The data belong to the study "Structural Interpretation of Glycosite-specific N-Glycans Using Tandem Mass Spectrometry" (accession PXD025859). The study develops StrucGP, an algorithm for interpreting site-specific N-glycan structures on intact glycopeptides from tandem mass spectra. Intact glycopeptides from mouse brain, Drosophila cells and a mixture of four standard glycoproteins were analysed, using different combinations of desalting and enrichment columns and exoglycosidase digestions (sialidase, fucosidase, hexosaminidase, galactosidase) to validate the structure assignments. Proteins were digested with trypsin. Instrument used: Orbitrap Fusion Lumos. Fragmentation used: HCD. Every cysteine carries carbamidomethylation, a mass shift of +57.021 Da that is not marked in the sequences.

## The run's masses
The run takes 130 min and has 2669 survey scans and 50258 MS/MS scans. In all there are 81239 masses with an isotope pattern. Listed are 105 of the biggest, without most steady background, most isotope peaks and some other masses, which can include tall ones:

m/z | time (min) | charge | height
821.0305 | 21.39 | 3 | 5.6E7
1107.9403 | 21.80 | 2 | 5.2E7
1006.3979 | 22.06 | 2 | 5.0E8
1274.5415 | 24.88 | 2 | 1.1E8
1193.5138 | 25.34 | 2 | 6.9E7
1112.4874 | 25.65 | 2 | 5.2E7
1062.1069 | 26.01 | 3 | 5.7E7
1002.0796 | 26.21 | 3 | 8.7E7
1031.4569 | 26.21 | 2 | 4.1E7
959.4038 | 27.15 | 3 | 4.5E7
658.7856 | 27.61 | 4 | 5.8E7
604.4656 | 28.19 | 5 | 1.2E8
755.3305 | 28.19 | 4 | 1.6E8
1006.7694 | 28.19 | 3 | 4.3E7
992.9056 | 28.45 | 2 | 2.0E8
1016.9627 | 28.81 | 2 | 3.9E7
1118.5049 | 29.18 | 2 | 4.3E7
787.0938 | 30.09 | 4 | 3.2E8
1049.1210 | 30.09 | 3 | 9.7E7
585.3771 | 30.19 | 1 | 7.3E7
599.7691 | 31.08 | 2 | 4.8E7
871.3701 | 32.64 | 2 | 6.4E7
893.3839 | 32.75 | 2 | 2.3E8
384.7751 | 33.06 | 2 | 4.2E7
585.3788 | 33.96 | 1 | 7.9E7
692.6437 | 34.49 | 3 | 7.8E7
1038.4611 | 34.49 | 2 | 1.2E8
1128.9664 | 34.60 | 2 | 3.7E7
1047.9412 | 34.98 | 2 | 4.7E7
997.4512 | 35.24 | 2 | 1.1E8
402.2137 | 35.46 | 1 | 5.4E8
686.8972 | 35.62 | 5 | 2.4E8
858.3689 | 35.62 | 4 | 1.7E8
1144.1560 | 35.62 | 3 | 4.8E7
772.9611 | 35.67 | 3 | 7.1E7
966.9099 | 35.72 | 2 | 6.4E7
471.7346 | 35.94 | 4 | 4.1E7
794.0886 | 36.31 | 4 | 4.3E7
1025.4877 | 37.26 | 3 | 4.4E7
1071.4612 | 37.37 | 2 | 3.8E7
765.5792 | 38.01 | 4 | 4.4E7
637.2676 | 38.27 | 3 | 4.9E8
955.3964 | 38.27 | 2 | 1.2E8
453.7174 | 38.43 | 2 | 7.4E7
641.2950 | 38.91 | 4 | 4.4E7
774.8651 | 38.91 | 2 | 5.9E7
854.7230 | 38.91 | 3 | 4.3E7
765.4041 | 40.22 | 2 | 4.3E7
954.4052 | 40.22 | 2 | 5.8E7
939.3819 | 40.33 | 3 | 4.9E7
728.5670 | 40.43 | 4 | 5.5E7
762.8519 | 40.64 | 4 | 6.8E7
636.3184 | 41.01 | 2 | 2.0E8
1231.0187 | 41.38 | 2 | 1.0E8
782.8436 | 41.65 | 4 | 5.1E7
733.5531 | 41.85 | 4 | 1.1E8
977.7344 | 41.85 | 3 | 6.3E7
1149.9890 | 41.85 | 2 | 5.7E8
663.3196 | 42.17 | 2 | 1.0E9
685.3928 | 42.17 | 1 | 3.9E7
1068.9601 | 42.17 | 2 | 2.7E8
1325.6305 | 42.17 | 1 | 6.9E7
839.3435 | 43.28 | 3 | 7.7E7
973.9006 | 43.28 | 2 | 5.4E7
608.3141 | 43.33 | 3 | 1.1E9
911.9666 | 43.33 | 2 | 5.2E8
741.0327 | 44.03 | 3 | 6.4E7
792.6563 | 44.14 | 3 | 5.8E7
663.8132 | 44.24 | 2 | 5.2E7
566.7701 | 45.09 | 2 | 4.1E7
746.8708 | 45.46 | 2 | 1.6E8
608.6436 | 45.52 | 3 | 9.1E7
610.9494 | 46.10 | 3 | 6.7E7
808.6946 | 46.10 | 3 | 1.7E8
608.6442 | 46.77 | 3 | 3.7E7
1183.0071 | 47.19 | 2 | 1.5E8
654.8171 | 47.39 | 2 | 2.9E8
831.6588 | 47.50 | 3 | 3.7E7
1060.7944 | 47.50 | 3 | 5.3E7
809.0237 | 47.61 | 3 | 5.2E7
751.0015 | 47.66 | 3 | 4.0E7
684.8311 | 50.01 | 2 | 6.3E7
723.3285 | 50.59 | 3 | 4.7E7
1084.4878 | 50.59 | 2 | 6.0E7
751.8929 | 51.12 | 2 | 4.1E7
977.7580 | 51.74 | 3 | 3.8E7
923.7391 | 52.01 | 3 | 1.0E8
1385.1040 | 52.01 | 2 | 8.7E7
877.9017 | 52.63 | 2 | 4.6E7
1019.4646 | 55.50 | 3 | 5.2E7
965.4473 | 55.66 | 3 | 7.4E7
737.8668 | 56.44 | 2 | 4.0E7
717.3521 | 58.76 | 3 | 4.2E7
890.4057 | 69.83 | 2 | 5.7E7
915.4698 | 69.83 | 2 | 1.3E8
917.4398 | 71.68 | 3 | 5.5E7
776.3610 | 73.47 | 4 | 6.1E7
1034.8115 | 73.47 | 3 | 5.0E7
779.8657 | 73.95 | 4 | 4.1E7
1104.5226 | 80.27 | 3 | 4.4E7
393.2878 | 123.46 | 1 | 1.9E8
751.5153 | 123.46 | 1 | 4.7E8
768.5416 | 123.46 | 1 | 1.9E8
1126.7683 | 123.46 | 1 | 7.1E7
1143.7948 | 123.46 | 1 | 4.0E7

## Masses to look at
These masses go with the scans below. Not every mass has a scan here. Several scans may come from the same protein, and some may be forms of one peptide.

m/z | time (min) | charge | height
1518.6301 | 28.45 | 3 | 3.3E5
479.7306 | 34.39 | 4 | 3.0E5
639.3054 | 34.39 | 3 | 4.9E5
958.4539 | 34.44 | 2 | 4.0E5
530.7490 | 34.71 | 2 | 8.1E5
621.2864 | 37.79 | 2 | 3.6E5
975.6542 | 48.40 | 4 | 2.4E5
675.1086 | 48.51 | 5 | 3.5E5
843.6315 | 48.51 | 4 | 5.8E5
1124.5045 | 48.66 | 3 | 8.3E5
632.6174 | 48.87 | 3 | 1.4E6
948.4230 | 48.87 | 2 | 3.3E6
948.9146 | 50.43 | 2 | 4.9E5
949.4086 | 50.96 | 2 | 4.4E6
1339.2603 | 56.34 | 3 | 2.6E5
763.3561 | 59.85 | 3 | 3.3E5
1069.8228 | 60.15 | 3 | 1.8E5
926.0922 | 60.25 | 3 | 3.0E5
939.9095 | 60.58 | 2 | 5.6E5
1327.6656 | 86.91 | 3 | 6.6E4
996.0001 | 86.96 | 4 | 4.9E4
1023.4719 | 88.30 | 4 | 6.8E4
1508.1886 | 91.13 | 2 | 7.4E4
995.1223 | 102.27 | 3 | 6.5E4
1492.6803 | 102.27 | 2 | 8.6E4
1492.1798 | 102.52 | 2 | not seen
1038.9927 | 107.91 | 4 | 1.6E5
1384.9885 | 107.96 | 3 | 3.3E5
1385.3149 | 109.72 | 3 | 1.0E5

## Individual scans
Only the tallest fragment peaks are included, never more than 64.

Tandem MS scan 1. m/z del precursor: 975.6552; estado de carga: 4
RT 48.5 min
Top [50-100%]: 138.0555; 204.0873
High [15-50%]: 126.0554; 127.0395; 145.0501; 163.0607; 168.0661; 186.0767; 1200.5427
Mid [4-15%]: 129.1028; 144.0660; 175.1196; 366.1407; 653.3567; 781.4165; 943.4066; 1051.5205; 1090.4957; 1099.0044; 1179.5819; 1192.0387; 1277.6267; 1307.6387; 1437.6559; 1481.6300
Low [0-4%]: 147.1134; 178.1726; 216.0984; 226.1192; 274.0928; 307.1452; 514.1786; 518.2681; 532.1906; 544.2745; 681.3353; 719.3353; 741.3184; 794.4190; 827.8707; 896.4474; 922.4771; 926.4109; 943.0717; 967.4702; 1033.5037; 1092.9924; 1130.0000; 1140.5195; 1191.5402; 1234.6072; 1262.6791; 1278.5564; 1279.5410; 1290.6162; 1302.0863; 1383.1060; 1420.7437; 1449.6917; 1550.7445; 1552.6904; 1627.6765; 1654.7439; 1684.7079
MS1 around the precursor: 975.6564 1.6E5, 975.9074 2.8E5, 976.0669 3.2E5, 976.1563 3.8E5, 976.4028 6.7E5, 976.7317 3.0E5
Matched peaks: {"y1 +R": 175.1196, "y5": 653.3567, "y6 +Q": 781.4165, "y7 +D": 896.4474, "y8 +H": 1033.5037, "y10 +PF": 1277.6267, "y11 +C": 1437.6559, "y11 2+": 719.3353, "y12 +D": 1552.6904, "b2 +SQ": 216.0984, "b5 +TNL": 544.2745, "HexNAc fragment": 138.0555, "HexNAc fragment": 144.0660, "HexNAc-2H2O": 168.0661, "HexNAc-H2O": 186.0767, "HexNAc": 204.0873, "HexHexNAc": 366.1407, "Y0 2+": 1099.0044, "Y1 2+": 1200.5427, "Y2 2+": 1302.0863, "Y3 2+": 1383.1060, "int(QP)": 226.1192}
Hits:
* SQTN[+1702.5813]LTDCPFHDQPHLMR (probable, 90%)

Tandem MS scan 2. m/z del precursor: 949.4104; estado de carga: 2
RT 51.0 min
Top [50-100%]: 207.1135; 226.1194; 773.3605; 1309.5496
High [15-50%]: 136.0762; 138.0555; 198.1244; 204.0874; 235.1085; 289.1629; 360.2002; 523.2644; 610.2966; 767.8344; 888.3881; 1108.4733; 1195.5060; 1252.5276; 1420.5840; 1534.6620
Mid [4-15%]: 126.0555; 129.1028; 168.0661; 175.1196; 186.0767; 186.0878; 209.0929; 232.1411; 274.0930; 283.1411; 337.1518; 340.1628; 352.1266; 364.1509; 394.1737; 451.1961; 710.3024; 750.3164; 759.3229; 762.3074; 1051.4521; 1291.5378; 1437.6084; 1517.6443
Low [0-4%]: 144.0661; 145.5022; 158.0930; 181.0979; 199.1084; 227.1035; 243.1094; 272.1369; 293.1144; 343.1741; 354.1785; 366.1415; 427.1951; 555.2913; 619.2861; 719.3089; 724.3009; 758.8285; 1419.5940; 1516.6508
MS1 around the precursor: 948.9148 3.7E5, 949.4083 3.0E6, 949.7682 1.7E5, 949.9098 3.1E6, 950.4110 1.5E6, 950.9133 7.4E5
Matched peaks: {"y1 +R": 175.1196, "y2 +G": 232.1411, "y3 +G": 289.1629, "y4 +A": 360.2002, "y1-NH3": 158.0930, "y3-NH3": 272.1369, "y4-NH3": 343.1741, "imm(Y)": 136.0762}
Hits:
* LDGTM[+15.9949]CDRIHYCAGGR (unlikely, 25%)
* anything else (likely, 75%)

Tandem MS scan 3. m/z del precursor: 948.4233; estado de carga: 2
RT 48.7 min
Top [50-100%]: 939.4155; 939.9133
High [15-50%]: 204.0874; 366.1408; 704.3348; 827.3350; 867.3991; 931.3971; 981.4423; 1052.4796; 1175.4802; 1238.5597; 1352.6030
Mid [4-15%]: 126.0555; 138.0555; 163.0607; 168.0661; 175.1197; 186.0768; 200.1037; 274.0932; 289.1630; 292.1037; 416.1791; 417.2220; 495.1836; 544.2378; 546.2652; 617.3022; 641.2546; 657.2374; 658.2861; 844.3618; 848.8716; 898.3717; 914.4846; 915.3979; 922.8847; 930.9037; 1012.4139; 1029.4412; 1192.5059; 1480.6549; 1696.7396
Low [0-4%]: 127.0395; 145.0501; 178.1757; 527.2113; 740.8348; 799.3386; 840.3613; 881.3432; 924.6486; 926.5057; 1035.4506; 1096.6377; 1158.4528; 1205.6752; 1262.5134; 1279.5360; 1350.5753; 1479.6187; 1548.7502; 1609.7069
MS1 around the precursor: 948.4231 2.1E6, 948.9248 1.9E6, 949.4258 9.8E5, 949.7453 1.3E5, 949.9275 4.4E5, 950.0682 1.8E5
Matched peaks: {"y1 +R": 175.1197, "y2 +N": 289.1630, "y3 +Q": 417.2220, "y4 +E": 546.2652, "y5 +A": 617.3022, "y6 +S": 704.3348, "y7 +Y": 867.3991, "y8 +N": 981.4423, "y9 +A": 1052.4796, "y10 +W": 1238.5597, "y11 +N": 1352.6030, "y12 +Q": 1480.6549, "y12 2+": 740.8348, "y13 +E": 1609.7069, "y14 +S": 1696.7396, "y14 2+": 848.8716, "b2 +QA": 200.1037, "b4 +SE": 416.1791, "b5 +Q": 544.2378, "b6 +N": 658.2861, "b7 +W": 844.3618, "b8 +A": 915.3979, "b9 +N": 1029.4412, "b10 +Y": 1192.5059, "b11 +S": 1279.5360, "b12 +A": 1350.5753, "b13 +E": 1479.6187, "y9-NH3": 1035.4506, "y14-NH3 2+": 840.3613, "b5-NH3": 527.2113, "b6-NH3": 641.2546, "b7-NH3": 827.3350, "b8-NH3": 898.3717, "b9-NH3": 1012.4139, "b10-NH3": 1175.4802, "b11-NH3": 1262.5134, "precursor-H2O 2+": 939.4155, "precursor-NH3 2+": 939.9133}
Hits:
* QASEQNWANYSAEQNR (confident, 99%)

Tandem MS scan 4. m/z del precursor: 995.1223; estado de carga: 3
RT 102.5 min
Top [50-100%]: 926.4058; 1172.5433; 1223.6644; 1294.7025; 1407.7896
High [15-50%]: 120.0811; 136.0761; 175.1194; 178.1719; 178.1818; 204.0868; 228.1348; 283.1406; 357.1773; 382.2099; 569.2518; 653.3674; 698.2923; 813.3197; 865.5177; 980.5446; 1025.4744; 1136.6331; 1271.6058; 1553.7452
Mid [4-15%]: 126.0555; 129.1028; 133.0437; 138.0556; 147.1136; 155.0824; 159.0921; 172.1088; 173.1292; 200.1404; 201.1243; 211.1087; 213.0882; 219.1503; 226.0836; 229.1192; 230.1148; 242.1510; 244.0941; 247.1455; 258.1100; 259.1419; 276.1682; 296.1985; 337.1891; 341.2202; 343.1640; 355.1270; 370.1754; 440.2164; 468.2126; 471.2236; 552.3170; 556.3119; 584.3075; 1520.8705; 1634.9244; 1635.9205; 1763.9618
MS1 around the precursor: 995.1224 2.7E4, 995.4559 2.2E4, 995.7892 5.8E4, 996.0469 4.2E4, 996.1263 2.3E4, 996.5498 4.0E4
Matched peaks: {"y1 +R": 175.1194, "y4 +YCA": 569.2518, "y5 +E": 698.2923, "y6 +D": 813.3197, "y7 +L": 926.4058, "y8 +V": 1025.4744, "y9 +F": 1172.5433, "y10 +V": 1271.6058, "y13 +PGQ": 1553.7452, "b2 +LN": 228.1348, "b3 +D": 343.1640, "b2-NH3": 211.1087, "a2": 200.1404, "int(PGQ)": 283.1406, "int(SPGQ)": 370.1754, "int(PGQV)": 382.2099, "imm(F)": 120.0811, "imm(C(cam))": 133.0437, "imm(Y)": 136.0761, "imm(W)": 159.0921}
Hits:
* LNDSYSCLGWFSPGQVFVLDEYCAR (probable, 90%)
Likely co-fragmented peptide: VQENLLASGVDLVTYITR, 2+, precursor 996.05. Ions: y2 276.1682, b3 357.1773, b4 471.2236, y4 552.3170, b5 584.3075, y5 653.3674, y7 865.5177, y8 980.5446, y10 1136.6331, y11 1223.6644, y12 1294.7025, y13 1407.7896, y14 1520.8705, y15 1634.9244, y16 1763.9618

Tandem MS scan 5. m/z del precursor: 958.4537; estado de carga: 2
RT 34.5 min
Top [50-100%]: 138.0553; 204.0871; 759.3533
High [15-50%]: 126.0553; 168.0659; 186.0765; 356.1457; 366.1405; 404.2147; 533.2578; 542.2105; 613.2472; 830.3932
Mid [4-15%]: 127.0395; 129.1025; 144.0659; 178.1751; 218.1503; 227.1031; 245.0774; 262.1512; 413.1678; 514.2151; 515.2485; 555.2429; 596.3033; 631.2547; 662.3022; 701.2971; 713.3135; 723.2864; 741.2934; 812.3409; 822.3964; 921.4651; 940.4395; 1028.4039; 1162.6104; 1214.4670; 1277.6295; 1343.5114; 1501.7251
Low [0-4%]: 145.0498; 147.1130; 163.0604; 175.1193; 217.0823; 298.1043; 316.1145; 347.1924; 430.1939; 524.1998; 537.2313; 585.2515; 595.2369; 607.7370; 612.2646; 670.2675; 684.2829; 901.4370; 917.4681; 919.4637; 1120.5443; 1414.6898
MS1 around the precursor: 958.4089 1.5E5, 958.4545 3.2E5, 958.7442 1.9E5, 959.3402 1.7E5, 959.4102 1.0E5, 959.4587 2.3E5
Matched peaks: {"y1 +R": 175.1193, "y2 +S": 262.1512, "y8": 822.3964, "y9 +V": 921.4651, "y11 +QL": 1162.6104, "y12 +D": 1277.6295, "y13 +H": 1414.6898, "y14 +S": 1501.7251}
Hits:
* YNHSHDQLVLTGSSDSR (probable, 90%)

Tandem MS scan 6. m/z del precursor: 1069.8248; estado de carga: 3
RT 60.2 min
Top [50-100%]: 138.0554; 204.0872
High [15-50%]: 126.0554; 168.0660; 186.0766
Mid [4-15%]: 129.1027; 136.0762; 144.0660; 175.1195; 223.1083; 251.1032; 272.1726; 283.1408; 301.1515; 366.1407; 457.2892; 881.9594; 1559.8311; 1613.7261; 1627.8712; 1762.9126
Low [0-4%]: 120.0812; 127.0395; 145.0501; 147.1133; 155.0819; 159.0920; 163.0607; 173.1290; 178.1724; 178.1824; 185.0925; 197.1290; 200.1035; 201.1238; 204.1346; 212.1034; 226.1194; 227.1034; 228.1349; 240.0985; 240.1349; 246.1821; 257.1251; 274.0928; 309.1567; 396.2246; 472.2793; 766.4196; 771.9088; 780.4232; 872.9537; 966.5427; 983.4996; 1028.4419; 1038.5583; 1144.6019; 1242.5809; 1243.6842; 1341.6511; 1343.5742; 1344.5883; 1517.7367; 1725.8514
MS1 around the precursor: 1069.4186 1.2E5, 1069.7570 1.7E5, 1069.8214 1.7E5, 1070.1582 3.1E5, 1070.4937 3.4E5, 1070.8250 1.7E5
Matched peaks: {"y1 +K": 147.1133, "y2 +V": 246.1821, "y6": 766.4196, "y8 +SI": 966.5427, "y1-H2O": 129.1027, "HexNAc fragment": 138.0554, "HexNAc fragment": 144.0660, "HexNAc-2H2O": 168.0660, "HexNAc-H2O": 186.0766, "HexNAc": 204.0872, "HexHexNAc": 366.1407, "Y0 2+": 780.4232, "Y1 2+": 881.9594, "Y2 2+": 983.4996, "Y0": 1559.8311, "Y1": 1762.9126, "int(SI-CO)": 173.1290, "int(SI)": 201.1238, "imm(F)": 120.0812}
Hits:
* LGHTNASIMLFEVK carrying about 1648 Da of N-glycan of unsettled composition (probable, 90%)

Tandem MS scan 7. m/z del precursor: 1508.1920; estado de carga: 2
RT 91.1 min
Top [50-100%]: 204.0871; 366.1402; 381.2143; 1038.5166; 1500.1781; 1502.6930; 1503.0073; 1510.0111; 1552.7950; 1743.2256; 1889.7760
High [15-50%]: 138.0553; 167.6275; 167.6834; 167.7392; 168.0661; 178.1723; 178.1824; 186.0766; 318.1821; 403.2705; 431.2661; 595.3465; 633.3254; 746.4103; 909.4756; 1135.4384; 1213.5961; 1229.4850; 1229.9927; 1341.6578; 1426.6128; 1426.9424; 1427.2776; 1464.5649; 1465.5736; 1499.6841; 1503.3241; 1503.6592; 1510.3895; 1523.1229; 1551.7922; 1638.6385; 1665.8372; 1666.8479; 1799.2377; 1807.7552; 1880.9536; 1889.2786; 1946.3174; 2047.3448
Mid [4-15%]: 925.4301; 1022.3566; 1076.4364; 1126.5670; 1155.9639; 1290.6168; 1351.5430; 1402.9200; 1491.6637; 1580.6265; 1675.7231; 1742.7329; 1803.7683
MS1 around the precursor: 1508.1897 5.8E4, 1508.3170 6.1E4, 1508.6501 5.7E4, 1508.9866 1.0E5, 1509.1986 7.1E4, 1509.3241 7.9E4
Matched peaks: {"y3 +SFK": 381.2143, "y5 +TL": 595.3465, "y10": 1126.5670, "y11 +S": 1213.5961, "y12 +Q": 1341.6578, "y14 +PI": 1551.7922, "y15 +N": 1665.8372, "b8": 1022.3566, "b9 +L": 1135.4384, "b12 +SQN": 1464.5649, "precursor-NH3 2+": 1499.6841, "b12 M+1": 1465.5736, "precursor-NH3 2+ M+1": 1500.1781, "y14 M+1": 1552.7950, "y15 M+1": 1666.8479}
Hits:
* GSEYFCYDLSQNPIQSSSDEITLSFK (probable, 90%)
Likely co-fragmented peptide: FVAISDLYEPIDDGSESQVFCSCSYDATTHFETTCNDIK, 3+, precursor 1507.99. Ions: b3 318.1821, b4 431.2661, b6 633.3254, b7 746.4103, b8 909.4756, b9 1038.5166

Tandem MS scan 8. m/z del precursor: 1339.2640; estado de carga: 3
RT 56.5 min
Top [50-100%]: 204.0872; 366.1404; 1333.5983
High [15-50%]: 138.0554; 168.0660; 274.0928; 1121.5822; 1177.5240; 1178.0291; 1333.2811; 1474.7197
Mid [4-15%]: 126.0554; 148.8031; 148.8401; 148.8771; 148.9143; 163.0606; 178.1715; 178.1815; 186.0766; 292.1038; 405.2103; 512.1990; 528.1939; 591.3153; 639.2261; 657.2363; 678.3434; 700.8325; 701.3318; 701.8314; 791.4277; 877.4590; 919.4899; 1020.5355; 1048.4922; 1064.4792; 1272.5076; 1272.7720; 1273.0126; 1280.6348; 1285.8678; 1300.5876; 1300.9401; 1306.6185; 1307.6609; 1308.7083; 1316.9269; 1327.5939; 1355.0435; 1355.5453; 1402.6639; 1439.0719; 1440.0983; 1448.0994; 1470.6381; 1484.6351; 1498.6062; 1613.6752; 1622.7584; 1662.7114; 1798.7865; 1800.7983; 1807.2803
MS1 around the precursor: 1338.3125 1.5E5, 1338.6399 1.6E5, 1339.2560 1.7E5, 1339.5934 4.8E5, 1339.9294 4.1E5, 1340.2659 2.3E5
Matched peaks: {"y3 +ETR": 405.2103, "y5 +SV": 591.3153, "y6 +S": 678.3434, "y7 +L": 791.4277, "y8 +Q": 919.4899, "y9 +T": 1020.5355, "y10 +T": 1121.5822, "y20 2+": 1064.4792, "y22 2+ +PE": 1177.5240, "y28 2+": 1484.6351, "b10": 1048.4922, "b16": 1662.7114, "b26 2+": 1355.0435, "b28 2+ +SV": 1448.0994, "b29 2+ +T": 1498.6062, "y22 2+ M+1": 1178.0291, "b26 2+ M+1": 1355.5453}
Hits:
* TESVSEASTRPEGESDPEGADSSCNESVTTQLSSVETR (probable, 90%)

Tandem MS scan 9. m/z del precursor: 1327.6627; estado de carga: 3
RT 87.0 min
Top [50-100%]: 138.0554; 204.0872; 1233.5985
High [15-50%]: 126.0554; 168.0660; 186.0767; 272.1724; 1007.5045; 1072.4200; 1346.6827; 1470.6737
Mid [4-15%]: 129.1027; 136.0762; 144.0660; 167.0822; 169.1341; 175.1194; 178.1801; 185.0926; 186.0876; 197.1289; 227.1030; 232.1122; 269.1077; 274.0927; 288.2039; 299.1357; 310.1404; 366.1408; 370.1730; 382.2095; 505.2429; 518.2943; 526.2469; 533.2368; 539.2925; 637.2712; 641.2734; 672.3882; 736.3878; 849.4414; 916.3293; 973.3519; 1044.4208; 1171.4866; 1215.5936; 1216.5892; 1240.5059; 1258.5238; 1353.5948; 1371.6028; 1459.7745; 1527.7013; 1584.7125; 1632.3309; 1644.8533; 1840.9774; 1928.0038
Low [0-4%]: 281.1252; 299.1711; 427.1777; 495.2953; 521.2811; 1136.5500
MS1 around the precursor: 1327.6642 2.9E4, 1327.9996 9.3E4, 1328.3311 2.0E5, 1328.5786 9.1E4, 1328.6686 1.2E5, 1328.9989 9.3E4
Matched peaks: {"y1 +R": 175.1194, "y2 +I": 288.2039, "y4 +TE": 518.2943, "y7 +TTE": 849.4414, "y9 +GT": 1007.5045, "y10 +E": 1136.5500, "y11 +P": 1233.5985, "y12 +L": 1346.6827, "y13 +L": 1459.7745, "y15 +GQ": 1644.8533, "y17 +PV": 1840.9774, "y18 +S": 1928.0038, "b2 +MH": 269.1077, "b4 +SA": 427.1777, "b5 +V": 526.2469, "b6 +D": 641.2734, "b8 +CN[+0.9840]": 916.3293, "b9 +G": 973.3519, "b10 +V": 1072.4200, "b11 +V": 1171.4866, "b12 +S": 1258.5238, "b13 +L": 1371.6028, "b14 +V": 1470.6737, "b15 +G": 1527.7013, "b16 +G": 1584.7125, "y11-H2O": 1215.5936, "b12-H2O": 1240.5059, "b13-H2O": 1353.5948, "a10": 1044.4208, "int(PS-H2O)": 167.0822, "int(PV-CO)": 169.1341, "int(PS)": 185.0926, "int(GQ)": 186.0876, "int(PV)": 197.1289, "int(PE)": 227.1030, "int(GGPS)": 299.1357, "int(GQL)": 299.1711, "int(PVGQ)": 382.2095, "int(PVGQL)": 495.2953, "y11-H2O M+1": 1216.5892}
Hits:
* MHSAVDCN[+0.9840]GVVSLVGGPSALTSPVGQLLPEGTTTETEIR (confident, 99%)

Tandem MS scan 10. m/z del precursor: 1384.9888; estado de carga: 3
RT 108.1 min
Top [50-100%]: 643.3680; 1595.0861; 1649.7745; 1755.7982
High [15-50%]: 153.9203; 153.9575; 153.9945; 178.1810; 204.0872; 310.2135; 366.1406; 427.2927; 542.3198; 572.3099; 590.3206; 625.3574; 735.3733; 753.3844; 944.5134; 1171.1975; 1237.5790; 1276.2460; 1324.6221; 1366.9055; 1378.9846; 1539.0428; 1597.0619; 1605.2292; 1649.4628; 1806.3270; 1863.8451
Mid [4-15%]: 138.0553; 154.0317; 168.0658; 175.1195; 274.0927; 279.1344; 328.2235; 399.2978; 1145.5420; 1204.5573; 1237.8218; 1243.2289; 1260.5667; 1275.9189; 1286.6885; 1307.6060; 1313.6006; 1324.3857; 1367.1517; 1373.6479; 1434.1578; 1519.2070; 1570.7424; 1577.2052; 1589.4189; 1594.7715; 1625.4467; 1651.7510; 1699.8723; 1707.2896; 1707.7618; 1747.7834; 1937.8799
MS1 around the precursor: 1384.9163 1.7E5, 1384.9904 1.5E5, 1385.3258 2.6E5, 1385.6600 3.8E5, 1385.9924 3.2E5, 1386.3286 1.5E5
Matched peaks: {"y1 +R": 175.1195, "y8": 1145.5420, "y9 +D": 1260.5667, "y22 2+": 1434.1578, "y24 2+ +AV": 1519.2070, "y26 2+ +GD": 1605.2292, "y28 2+ +GF": 1707.2896, "y29 2+ +P": 1755.7982, "y30 2+ +T": 1806.3270, "y31 2+ +D": 1863.8451, "y32 3+ +V": 1275.9189, "b3 +LTI": 328.2235, "b4 +V": 427.2927, "b5 +D": 542.3198, "b6 +T": 643.3680, "b9 +PGF": 944.5134, "b3-H2O": 310.2135, "b6-H2O": 625.3574, "b24-NH3 2+": 1307.6060, "a4": 399.2978, "precursor-H2O 3+": 1378.9846, "y32 3+ M+1": 1276.2460}
Hits:
* LTIVDTPGFGDAVNNSECWKPITDYVDQQFEQYFR (probable, 90%)

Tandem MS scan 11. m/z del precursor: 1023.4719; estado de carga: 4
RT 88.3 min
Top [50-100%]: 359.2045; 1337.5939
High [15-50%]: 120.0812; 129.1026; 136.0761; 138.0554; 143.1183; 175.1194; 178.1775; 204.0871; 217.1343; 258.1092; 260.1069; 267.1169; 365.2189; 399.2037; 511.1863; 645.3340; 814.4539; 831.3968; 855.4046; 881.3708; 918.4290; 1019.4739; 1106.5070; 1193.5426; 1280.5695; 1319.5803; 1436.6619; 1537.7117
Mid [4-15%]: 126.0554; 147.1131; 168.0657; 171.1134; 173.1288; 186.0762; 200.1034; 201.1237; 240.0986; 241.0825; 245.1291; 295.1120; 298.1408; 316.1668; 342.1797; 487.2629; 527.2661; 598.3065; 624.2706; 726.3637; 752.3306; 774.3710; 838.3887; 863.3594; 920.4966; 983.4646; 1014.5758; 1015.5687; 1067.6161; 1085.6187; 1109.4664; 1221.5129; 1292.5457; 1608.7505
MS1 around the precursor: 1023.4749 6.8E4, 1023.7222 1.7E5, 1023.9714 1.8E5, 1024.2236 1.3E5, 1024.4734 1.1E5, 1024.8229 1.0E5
Matched peaks: {"y1 +R": 175.1194, "y3 +PS": 359.2045, "y4 +Q": 487.2629, "y6 +GT": 645.3340, "y7 +E": 774.3710, "y8 +G": 831.3968, "y9 +S": 918.4290, "y10 +T": 1019.4739, "y11 +S": 1106.5070, "y12 +S": 1193.5426, "y13 +S": 1280.5695, "y14 +G": 1337.5939, "y15 +V": 1436.6619, "y16 +T": 1537.7117, "y17 +A": 1608.7505, "b2 +MY": 295.1120, "b4 +TD": 511.1863, "b5 +I": 624.2706, "b6 +Q": 752.3306, "b7 +E": 881.3708, "b9 +PM": 1109.4664, "y3-NH3": 342.1797, "b7-H2O": 863.3594, "a2": 267.1169, "int(TV-CO)": 173.1288, "int(AQ)": 200.1034, "int(TV)": 201.1237, "int(PF-CO)": 217.1343, "int(QE-H2O)": 240.0986, "int(PF)": 245.1291, "int(QE)": 258.1092, "int(PFA)": 316.1668, "int(PMLNA)": 527.2661, "int(PMLNAA)": 598.3065, "imm(F)": 120.0812, "imm(Y)": 136.0761}
Hits:
* MYTDIQEPMLNAAQEQFGGNPFATVGSSSTSGEGTQPSR (confident, 99%)

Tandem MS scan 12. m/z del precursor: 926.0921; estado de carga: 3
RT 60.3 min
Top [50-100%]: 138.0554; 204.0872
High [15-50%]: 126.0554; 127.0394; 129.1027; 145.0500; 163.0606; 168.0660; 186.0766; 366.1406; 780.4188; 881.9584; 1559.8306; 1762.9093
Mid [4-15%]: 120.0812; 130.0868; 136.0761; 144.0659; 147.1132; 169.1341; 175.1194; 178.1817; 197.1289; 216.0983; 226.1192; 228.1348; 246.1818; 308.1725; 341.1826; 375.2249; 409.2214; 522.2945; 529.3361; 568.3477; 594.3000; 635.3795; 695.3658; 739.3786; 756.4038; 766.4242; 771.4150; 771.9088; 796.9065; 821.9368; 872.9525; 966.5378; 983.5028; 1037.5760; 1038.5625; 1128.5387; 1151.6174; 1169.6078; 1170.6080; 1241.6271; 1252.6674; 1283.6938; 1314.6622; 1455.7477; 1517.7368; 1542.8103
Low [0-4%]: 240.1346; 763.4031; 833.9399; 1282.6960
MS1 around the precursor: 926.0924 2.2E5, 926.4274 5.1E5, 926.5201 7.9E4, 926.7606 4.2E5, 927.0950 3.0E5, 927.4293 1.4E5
Matched peaks: {"y1 +K": 147.1132, "y2 +V": 246.1818, "y3 +E": 375.2249, "y4 +F": 522.2945, "y5 +L": 635.3795, "y6 +M": 766.4242, "y8 +SI": 966.5378, "y9 +A": 1037.5760, "y10 +N": 1151.6174, "y11 +T": 1252.6674, "y12 2+ +H": 695.3658, "b3 +LGH": 308.1725, "b4 +T": 409.2214, "b6 +NA": 594.3000, "b12": 1314.6622, "y1-H2O": 129.1027, "y1-NH3": 130.0868, "HexNAc fragment": 138.0554, "HexNAc fragment": 144.0659, "HexNAc-2H2O": 168.0660, "HexNAc-H2O": 186.0766, "HexNAc": 204.0872, "HexHexNAc": 366.1406, "Y0 2+": 780.4188, "Y1 2+": 881.9584, "Y2 2+": 983.5028, "Y0": 1559.8306, "Y1": 1762.9093, "int(TN)": 216.0983, "imm(F)": 120.0812}
Hits:
* LGHTN[+1216.4229]ASIMLFEVK (probable, 90%)

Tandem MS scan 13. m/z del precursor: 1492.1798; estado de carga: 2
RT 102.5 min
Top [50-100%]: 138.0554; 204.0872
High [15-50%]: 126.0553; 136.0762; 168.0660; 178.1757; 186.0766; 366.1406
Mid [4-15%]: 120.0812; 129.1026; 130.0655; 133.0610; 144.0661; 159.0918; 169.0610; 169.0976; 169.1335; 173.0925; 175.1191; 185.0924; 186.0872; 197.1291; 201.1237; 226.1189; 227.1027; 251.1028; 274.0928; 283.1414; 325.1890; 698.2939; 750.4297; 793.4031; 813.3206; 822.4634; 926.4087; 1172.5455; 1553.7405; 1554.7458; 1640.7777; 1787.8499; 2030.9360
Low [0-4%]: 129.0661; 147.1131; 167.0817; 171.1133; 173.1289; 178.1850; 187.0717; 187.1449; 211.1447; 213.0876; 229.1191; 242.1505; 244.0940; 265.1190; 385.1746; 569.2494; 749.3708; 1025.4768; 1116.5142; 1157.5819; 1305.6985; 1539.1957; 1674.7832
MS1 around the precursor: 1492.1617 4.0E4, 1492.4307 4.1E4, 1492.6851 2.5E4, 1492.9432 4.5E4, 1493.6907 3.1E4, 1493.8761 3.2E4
Same neutral mass as scan 4, in a different charge state and at about the same time. Recurring here: scan 4's y1, y4, y5, y6, y7, y8, y9 and y13.
Matched peaks: {"y1 +R": 175.1191, "y4 +YCA": 569.2494, "y5 +E": 698.2939, "y6 +D": 813.3206, "y7 +L": 926.4087, "y8 +V": 1025.4768, "y9 +F": 1172.5455, "y13": 1553.7405, "y14 +S": 1640.7777, "y15 +F": 1787.8499, "y17 +GW": 2030.9360, "imm(F)": 120.0812, "imm(Y)": 136.0762, "imm(W)": 159.0918, "y13 M+1": 1554.7458}
Hits:
* LNDSYSCLGWFSPGQVFVLDEYCAR (probable, 90%)

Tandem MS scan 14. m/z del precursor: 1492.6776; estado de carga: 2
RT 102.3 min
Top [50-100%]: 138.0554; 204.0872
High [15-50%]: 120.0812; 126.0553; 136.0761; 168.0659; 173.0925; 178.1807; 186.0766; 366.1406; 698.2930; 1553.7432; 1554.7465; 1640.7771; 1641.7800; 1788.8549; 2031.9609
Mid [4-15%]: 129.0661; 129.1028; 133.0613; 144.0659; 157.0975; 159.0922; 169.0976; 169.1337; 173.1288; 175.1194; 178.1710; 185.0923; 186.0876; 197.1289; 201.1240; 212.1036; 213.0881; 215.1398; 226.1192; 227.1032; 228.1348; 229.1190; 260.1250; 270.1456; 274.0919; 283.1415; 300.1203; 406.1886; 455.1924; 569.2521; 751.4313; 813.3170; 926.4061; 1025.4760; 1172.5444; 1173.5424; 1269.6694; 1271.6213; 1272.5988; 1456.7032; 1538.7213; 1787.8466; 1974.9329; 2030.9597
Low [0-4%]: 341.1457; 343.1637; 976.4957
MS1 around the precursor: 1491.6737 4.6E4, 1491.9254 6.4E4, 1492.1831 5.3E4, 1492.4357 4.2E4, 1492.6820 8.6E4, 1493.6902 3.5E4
Matched peaks: {"y1 +R": 175.1194, "y3 +CA": 406.1886, "y4 +Y": 569.2521, "y5 +E": 698.2930, "y6 +D": 813.3170, "y7 +L": 926.4061, "y8 +V": 1025.4760, "y9 +F": 1172.5444, "y10 +V": 1271.6213, "y12 +GQ": 1456.7032, "y13 +P": 1553.7432, "y14 +S": 1640.7771, "y15 +F": 1787.8466, "y17 +GW": 2030.9597, "b2 +LN": 228.1348, "b3 +D": 343.1637, "int(PGQ)": 283.1415, "imm(F)": 120.0812, "imm(Y)": 136.0761, "imm(W)": 159.0922, "y9 M+1": 1173.5424, "y13 M+1": 1554.7465, "y14 M+1": 1641.7800, "y15 M+1": 1788.8549, "y17 M+1": 2031.9609}
Hits:
* LNDSYSCLGWFSPGQVFVLDEYCAR selected as M+1 (likely, 75%)
* LN[+0.9840]DSYSCLGWFSPGQVFVLDEYCAR (unlikely, 5%)
* anything else (unlikely, 20%)

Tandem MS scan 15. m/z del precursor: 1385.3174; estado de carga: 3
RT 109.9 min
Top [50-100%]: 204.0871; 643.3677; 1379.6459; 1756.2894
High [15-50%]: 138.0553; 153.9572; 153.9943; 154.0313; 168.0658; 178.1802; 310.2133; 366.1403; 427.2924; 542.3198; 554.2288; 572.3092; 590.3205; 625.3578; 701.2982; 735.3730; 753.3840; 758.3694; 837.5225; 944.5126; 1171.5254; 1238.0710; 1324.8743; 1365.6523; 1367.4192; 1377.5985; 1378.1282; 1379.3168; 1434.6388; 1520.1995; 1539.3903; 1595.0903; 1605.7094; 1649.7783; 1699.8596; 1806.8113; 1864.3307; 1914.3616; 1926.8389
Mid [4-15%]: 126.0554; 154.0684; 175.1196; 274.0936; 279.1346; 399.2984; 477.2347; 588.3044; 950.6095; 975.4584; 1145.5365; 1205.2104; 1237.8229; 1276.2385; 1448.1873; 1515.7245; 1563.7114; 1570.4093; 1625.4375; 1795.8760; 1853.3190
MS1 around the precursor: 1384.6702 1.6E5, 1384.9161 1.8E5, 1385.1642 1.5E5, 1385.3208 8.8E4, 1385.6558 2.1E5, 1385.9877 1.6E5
Matched peaks: {"y1 +R": 175.1196, "y8": 1145.5365, "y21 2+": 1377.5985, "y22 2+ +N": 1434.6388, "y26 2+": 1605.7094, "y29 2+ +PGF": 1756.2894, "y30 2+ +T": 1806.8113, "y31 2+ +D": 1864.3307, "y32 3+ +V": 1276.2385, "b4": 427.2924, "b5 +D": 542.3198, "b6 +T": 643.3677, "b9 +PGF": 944.5126, "b15": 1515.7245, "b3-H2O": 310.2133, "b6-H2O": 625.3578, "a4": 399.2984, "precursor-H2O 3+": 1379.3168, "precursor-NH3 3+": 1379.6459}
Hits:
* LTIVDTPGFGDAVNN[+0.9840]SECWKPITDYVDQQFEQYFR (possible, 45%)
* LTIVDTPGFGDAVN[+0.9840]NSECWKPITDYVDQQFEQYFR (unlikely, 15%)
* anything else (possible, 40%)

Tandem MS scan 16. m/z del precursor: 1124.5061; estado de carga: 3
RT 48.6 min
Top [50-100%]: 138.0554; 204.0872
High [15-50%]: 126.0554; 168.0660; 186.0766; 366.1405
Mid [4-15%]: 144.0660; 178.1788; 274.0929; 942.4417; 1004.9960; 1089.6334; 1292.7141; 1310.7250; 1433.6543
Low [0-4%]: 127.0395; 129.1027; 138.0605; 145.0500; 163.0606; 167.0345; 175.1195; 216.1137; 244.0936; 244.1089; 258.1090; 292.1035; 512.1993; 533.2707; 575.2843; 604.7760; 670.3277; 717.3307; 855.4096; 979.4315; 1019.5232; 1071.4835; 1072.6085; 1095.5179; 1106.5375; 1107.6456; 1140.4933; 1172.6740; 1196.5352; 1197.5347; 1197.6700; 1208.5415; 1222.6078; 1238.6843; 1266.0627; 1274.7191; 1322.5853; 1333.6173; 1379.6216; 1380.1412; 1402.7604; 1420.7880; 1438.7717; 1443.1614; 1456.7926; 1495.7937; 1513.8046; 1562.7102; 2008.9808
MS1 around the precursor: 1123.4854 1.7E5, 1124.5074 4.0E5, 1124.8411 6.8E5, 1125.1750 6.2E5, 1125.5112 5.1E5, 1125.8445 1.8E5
Matched peaks: {"y1 +R": 175.1195, "y4 +QTE": 533.2707, "y5 +H": 670.3277, "y7 +GQ": 855.4096, "y8 +S": 942.4417, "y9 +E": 1071.4835, "y10 +H": 1208.5415, "y10 2+": 604.7760, "y12 +PQ": 1433.6543, "y12 2+": 717.3307, "y13 +E": 1562.7102, "y20 2+": 1140.4933, "y24 2+": 1322.5853, "y27 2+ +GAL": 1443.1614, "b2 +GW": 244.1089, "b10": 979.4315, "a2": 216.1137}
Hits:
* GWNEGALGGHLSESGVEEEPQHESGQHQTER (probable, 90%)

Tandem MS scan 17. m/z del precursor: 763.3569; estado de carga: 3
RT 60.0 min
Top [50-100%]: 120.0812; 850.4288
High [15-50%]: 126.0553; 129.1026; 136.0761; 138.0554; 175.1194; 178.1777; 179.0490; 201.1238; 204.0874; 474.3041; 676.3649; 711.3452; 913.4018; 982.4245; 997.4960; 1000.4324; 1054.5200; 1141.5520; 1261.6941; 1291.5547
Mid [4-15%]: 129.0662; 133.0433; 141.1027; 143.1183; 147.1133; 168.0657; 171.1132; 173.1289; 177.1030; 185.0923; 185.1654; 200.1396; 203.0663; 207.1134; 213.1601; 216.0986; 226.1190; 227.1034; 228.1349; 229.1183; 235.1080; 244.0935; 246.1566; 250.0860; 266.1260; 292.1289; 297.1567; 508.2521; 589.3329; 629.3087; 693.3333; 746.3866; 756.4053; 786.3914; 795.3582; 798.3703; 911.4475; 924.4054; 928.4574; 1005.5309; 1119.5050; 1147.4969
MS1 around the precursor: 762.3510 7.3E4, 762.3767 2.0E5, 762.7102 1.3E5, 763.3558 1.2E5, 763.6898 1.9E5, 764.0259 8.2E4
Matched peaks: {"y1 +R": 175.1194, "y4 +SVL": 474.3041, "y5 +D": 589.3329, "y6 +S": 676.3649, "y8 +SS": 850.4288, "y9 +F": 997.4960, "y10 +G": 1054.5200, "y11 +S": 1141.5520, "b6": 711.3452, "b7 +S": 798.3703, "b8 +D": 913.4018, "b9 +S": 1000.4324, "b10 +F": 1147.4969, "b12 +SG": 1291.5547, "b6-H2O": 693.3333, "b9-H2O": 982.4245, "a10": 1119.5050, "int(VL-CO)": 185.1654, "int(SD)": 203.0663, "int(SF-CO)": 207.1134, "int(VL)": 213.1601, "int(QS)": 216.0986, "int(SF)": 235.1080, "int(FSG)": 292.1289, "int(PAQ)": 297.1567, "imm(F)": 120.0812}
Hits:
* EERPAQSDSFSGFSSSDSVLR (confident, 99%)

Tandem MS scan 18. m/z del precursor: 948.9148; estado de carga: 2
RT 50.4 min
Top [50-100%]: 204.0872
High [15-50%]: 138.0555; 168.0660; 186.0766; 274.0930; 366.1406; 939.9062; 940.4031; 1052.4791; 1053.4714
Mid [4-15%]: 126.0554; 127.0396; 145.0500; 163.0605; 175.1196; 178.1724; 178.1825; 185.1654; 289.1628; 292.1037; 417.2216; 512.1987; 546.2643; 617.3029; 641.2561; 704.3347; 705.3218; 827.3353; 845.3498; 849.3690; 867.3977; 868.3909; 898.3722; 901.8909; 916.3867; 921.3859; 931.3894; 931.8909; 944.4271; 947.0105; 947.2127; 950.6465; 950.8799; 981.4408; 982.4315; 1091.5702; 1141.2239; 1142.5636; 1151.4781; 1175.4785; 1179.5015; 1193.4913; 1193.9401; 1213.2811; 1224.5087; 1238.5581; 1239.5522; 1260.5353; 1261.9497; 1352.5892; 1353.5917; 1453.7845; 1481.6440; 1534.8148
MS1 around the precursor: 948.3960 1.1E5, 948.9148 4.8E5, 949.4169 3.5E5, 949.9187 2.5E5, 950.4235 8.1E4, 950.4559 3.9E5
Matched peaks: {"y1 +R": 175.1196, "y2 +N": 289.1628, "y3 +Q": 417.2216, "y4 +E": 546.2643, "y5 +A": 617.3029, "y6 +S": 704.3347, "y7 +Y": 867.3977, "y8 +N": 981.4408, "y9 +A": 1052.4791, "y10 +W": 1238.5581, "y11 +N[+0.9840]": 1353.5917, "y12 +Q": 1481.6440, "y14 2+ +SE": 849.3690, "b7": 845.3498, "b8 +A": 916.3867, "b10 +NY": 1193.4913, "b6-H2O": 641.2561, "b7-H2O": 827.3353, "b8-H2O": 898.3722, "b10-H2O": 1175.4785, "precursor-H2O 2+": 939.9062, "precursor-NH3 2+": 940.4031, "y10 M+1": 1239.5522}
Hits:
* QASEQN[+0.9840]WANYSAEQNR (possible, 50%)
* QASEQ[+0.9840]NWANYSAEQNR (possible, 45%)

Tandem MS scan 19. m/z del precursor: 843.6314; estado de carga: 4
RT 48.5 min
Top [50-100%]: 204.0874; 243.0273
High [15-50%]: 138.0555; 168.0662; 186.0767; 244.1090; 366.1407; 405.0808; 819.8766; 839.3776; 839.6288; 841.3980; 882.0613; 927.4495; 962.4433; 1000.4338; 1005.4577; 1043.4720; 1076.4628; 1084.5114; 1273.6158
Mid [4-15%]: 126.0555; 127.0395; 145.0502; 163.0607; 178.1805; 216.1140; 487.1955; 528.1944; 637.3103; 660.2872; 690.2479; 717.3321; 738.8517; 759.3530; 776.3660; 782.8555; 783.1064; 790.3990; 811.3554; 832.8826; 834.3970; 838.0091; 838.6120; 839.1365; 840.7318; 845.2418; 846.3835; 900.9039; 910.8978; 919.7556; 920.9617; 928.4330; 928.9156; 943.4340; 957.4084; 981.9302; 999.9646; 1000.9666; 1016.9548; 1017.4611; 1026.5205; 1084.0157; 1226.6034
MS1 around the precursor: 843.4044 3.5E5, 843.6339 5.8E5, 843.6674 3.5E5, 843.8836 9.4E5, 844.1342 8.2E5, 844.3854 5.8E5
Matched peaks: {"y12 2+": 717.3321, "y14 2+ +EE": 846.3835, "y15 2+ +E": 910.8978, "y24 3+": 882.0613, "y25 3+ +L": 919.7556, "y26 3+ +A": 943.4340, "y27 3+ +G": 962.4433, "y28 3+ +E": 1005.4577, "y29 3+ +N": 1043.4720, "y29 4+": 782.8555, "b2 +GW": 244.1090, "b4 +NE": 487.1955, "b16 2+": 776.3660, "y11-NH3 2+": 660.2872, "a2": 216.1140, "precursor-H2O 4+": 839.1365, "precursor-NH3 4+": 839.3776, "y29 4+ M+1": 783.1064, "precursor-NH3 4+ M+1": 839.6288}
Hits:
* GWNEGALGGHLSESGVEEEPQHESGQHQTER (probable, 90%)

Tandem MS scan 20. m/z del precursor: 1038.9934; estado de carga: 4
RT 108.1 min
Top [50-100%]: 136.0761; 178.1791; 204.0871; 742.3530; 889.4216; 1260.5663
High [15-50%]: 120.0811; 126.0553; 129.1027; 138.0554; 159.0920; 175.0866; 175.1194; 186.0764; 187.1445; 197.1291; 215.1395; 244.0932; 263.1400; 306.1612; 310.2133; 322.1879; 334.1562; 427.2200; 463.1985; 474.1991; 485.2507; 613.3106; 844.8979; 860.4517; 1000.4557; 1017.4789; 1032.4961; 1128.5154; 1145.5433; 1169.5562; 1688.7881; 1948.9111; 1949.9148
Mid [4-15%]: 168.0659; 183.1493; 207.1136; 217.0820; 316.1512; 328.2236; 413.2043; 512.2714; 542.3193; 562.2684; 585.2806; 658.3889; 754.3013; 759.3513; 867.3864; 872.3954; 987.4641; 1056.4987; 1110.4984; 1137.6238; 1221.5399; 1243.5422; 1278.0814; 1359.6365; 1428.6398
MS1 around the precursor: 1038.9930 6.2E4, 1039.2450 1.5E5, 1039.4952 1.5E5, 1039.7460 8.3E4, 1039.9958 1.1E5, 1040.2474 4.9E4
Same neutral mass as scan 10, in a different charge state and at about the same time. Recurring here: that scan's b3, b5, y1, y8 and y9.
Matched peaks: {"y1 +R": 175.1194, "y2 +F": 322.1879, "y3 +Y": 485.2507, "y4 +Q": 613.3106, "y5 +E": 742.3530, "y6 +F": 889.4216, "y7 +Q": 1017.4789, "y8 +Q": 1145.5433, "y9 +D": 1260.5663, "y10 +V": 1359.6365, "y15": 1948.9111, "b2 +LT": 215.1395, "b3 +I": 328.2236, "b5 +VD": 542.3193, "y6-NH3": 872.3954, "y7-NH3": 1000.4557, "y8-NH3": 1128.5154, "y9-NH3": 1243.5422, "b2-H2O": 197.1291, "b3-H2O": 310.2133, "a2": 187.1445, "int(DT)": 217.0820, "int(DQ)": 244.0932, "int(YV)": 263.1400, "int(VDT)": 316.1512, "int(VDTP)": 413.2043, "int(PITD)": 427.2200, "int(PGFGD)": 474.1991, "imm(F)": 120.0811, "imm(Y)": 136.0761, "imm(W)": 159.0920, "y15 M+1": 1949.9148}
Hits:
* LTIVDTPGFGDAVNNSECWKPITDYVDQQFEQYFR (probable, 90%)

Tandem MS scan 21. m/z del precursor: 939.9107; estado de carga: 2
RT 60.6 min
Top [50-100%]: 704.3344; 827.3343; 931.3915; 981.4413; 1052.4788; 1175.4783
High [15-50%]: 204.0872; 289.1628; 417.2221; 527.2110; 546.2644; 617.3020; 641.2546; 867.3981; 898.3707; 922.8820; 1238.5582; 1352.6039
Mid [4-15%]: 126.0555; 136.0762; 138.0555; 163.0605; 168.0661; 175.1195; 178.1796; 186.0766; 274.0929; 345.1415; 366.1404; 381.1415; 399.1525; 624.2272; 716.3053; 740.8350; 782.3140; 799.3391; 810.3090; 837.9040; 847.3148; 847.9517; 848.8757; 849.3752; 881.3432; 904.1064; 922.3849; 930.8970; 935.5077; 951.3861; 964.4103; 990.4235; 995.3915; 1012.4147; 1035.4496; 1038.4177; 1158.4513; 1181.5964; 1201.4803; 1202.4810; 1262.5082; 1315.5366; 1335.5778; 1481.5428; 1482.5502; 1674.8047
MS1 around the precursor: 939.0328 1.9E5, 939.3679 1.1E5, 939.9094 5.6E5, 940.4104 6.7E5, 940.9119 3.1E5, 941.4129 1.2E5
Relative to scan 3, the neutral mass is about 17.03 Da lighter. The peaks in common include that scan's y6, y7, y8, y9, y10, y11, y12 2+ and y14 2+. Shifted by that mass: that scan's b4 to 399.1525, b5 to 527.2110, b6 to 641.2546, b7 to 827.3343, b8 to 898.3707.
Matched peaks: {"y1 +R": 175.1195, "y2 +N": 289.1628, "y3 +Q": 417.2221, "y4 +E": 546.2644, "y5 +A": 617.3020, "y6 +S": 704.3344, "y7 +Y": 867.3981, "y8 +N": 981.4413, "y9 +A": 1052.4788, "y10 +W": 1238.5582, "y11 +N": 1352.6039, "y12 2+ +Q": 740.8350, "y14 2+ +SE": 848.8757, "b4": 399.1525, "b5 +Q": 527.2110, "b6 +N": 641.2546, "b7 +W": 827.3343, "b8 +A": 898.3707, "b9 +N": 1012.4147, "b10 +Y": 1175.4783, "b11 +S": 1262.5082, "y8-NH3": 964.4103, "y9-NH3": 1035.4496, "y11-NH3": 1335.5778, "b4-H2O": 381.1415, "b6-NH3": 624.2272, "b7-NH3": 810.3090, "b8-NH3": 881.3432, "b9-NH3": 995.3915, "b10-NH3": 1158.4513, "b12-H2O": 1315.5366, "a7": 799.3391, "precursor-H2O 2+": 930.8970, "precursor-NH3 2+": 931.3915, "int(SEQ)": 345.1415, "imm(Y)": 136.0762, "y14 2+ M+1": 849.3752}
Hits:
* [-17.0265]-QASEQNWANYSAEQNR (confident, 99%)

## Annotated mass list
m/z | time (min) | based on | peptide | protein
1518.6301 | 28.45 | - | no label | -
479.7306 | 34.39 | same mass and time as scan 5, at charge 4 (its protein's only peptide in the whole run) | YNHSHDQLVLTGSSDSR | Eipr1 (rests on one peptide)
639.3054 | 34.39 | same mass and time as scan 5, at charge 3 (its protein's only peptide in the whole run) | YNHSHDQLVLTGSSDSR | Eipr1 (rests on one peptide)
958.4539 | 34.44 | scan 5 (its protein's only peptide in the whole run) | YNHSHDQLVLTGSSDSR | Eipr1 (rests on one peptide)
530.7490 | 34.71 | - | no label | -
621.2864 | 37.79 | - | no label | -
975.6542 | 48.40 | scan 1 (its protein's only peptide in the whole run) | SQTN[+1702.5813]LTDCPFHDQPHLMR | Cst3 (rests on one peptide)
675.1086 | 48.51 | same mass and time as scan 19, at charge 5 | GWNEGALGGHLSESGVEEEPQHESGQHQTER | Rftn2
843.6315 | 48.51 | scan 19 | GWNEGALGGHLSESGVEEEPQHESGQHQTER | Rftn2
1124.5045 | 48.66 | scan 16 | GWNEGALGGHLSESGVEEEPQHESGQHQTER | Rftn2
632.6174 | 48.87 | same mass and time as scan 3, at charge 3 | QASEQNWANYSAEQNR | Gja1
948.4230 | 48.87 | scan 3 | QASEQNWANYSAEQNR | Gja1
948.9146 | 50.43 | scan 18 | QASEQN[+0.9840]WANYSAEQNR (site uncertain) | Gja1
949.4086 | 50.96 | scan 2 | LDGTM[+15.9949]CDRIHYCAGGR (only a guess) | -
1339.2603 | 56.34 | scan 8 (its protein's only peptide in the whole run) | TESVSEASTRPEGESDPEGADSSCNESVTTQLSSVETR | Hecw2 (rests on one peptide)
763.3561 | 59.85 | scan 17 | EERPAQSDSFSGFSSSDSVLR | Rftn2
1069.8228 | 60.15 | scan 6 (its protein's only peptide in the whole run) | LGHTNASIMLFEVK, glycosylated (about 1648 Da of glycan, composition uncertain) | NTM (or a close relative) (rests on one peptide)
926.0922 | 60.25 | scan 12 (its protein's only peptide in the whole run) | LGHTN[+1216.4229]ASIMLFEVK | NTM (or a close relative) (rests on one peptide)
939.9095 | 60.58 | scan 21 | [-17.0265]-QASEQNWANYSAEQNR | Gja1
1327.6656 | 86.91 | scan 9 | MHSAVDCN[+0.9840]GVVSLVGGPSALTSPVGQLLPEGTTTETEIR | Scn2a
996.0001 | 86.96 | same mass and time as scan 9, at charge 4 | MHSAVDCN[+0.9840]GVVSLVGGPSALTSPVGQLLPEGTTTETEIR | Scn2a
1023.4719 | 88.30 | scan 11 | MYTDIQEPMLNAAQEQFGGNPFATVGSSSTSGEGTQPSR | Ubqln2
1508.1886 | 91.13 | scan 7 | GSEYFCYDLSQNPIQSSSDEITLSFK | Nrxn1
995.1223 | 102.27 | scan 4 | LNDSYSCLGWFSPGQVFVLDEYCAR | Cadps (or a close relative)
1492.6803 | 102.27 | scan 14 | LNDSYSCLGWFSPGQVFVLDEYCAR selected as M+1 (modification uncertain) | Cadps (or a close relative)
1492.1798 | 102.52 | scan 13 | LNDSYSCLGWFSPGQVFVLDEYCAR | Cadps (or a close relative)
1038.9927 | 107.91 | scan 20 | LTIVDTPGFGDAVNNSECWKPITDYVDQQFEQYFR | Septin5
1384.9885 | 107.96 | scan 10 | LTIVDTPGFGDAVNNSECWKPITDYVDQQFEQYFR | Septin5
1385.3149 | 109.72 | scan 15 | LTIVDTPGFGDAVNN[+0.9840]SECWKPITDYVDQQFEQYFR (only a guess) | Septin5, if the peptide is right

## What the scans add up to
- Scans 16, 17 and 19: 2 peptides of Raftlin-2 (Rftn2, Q8CHX7). These scans cover residues 195-225 and 461-481 of its 500 residues.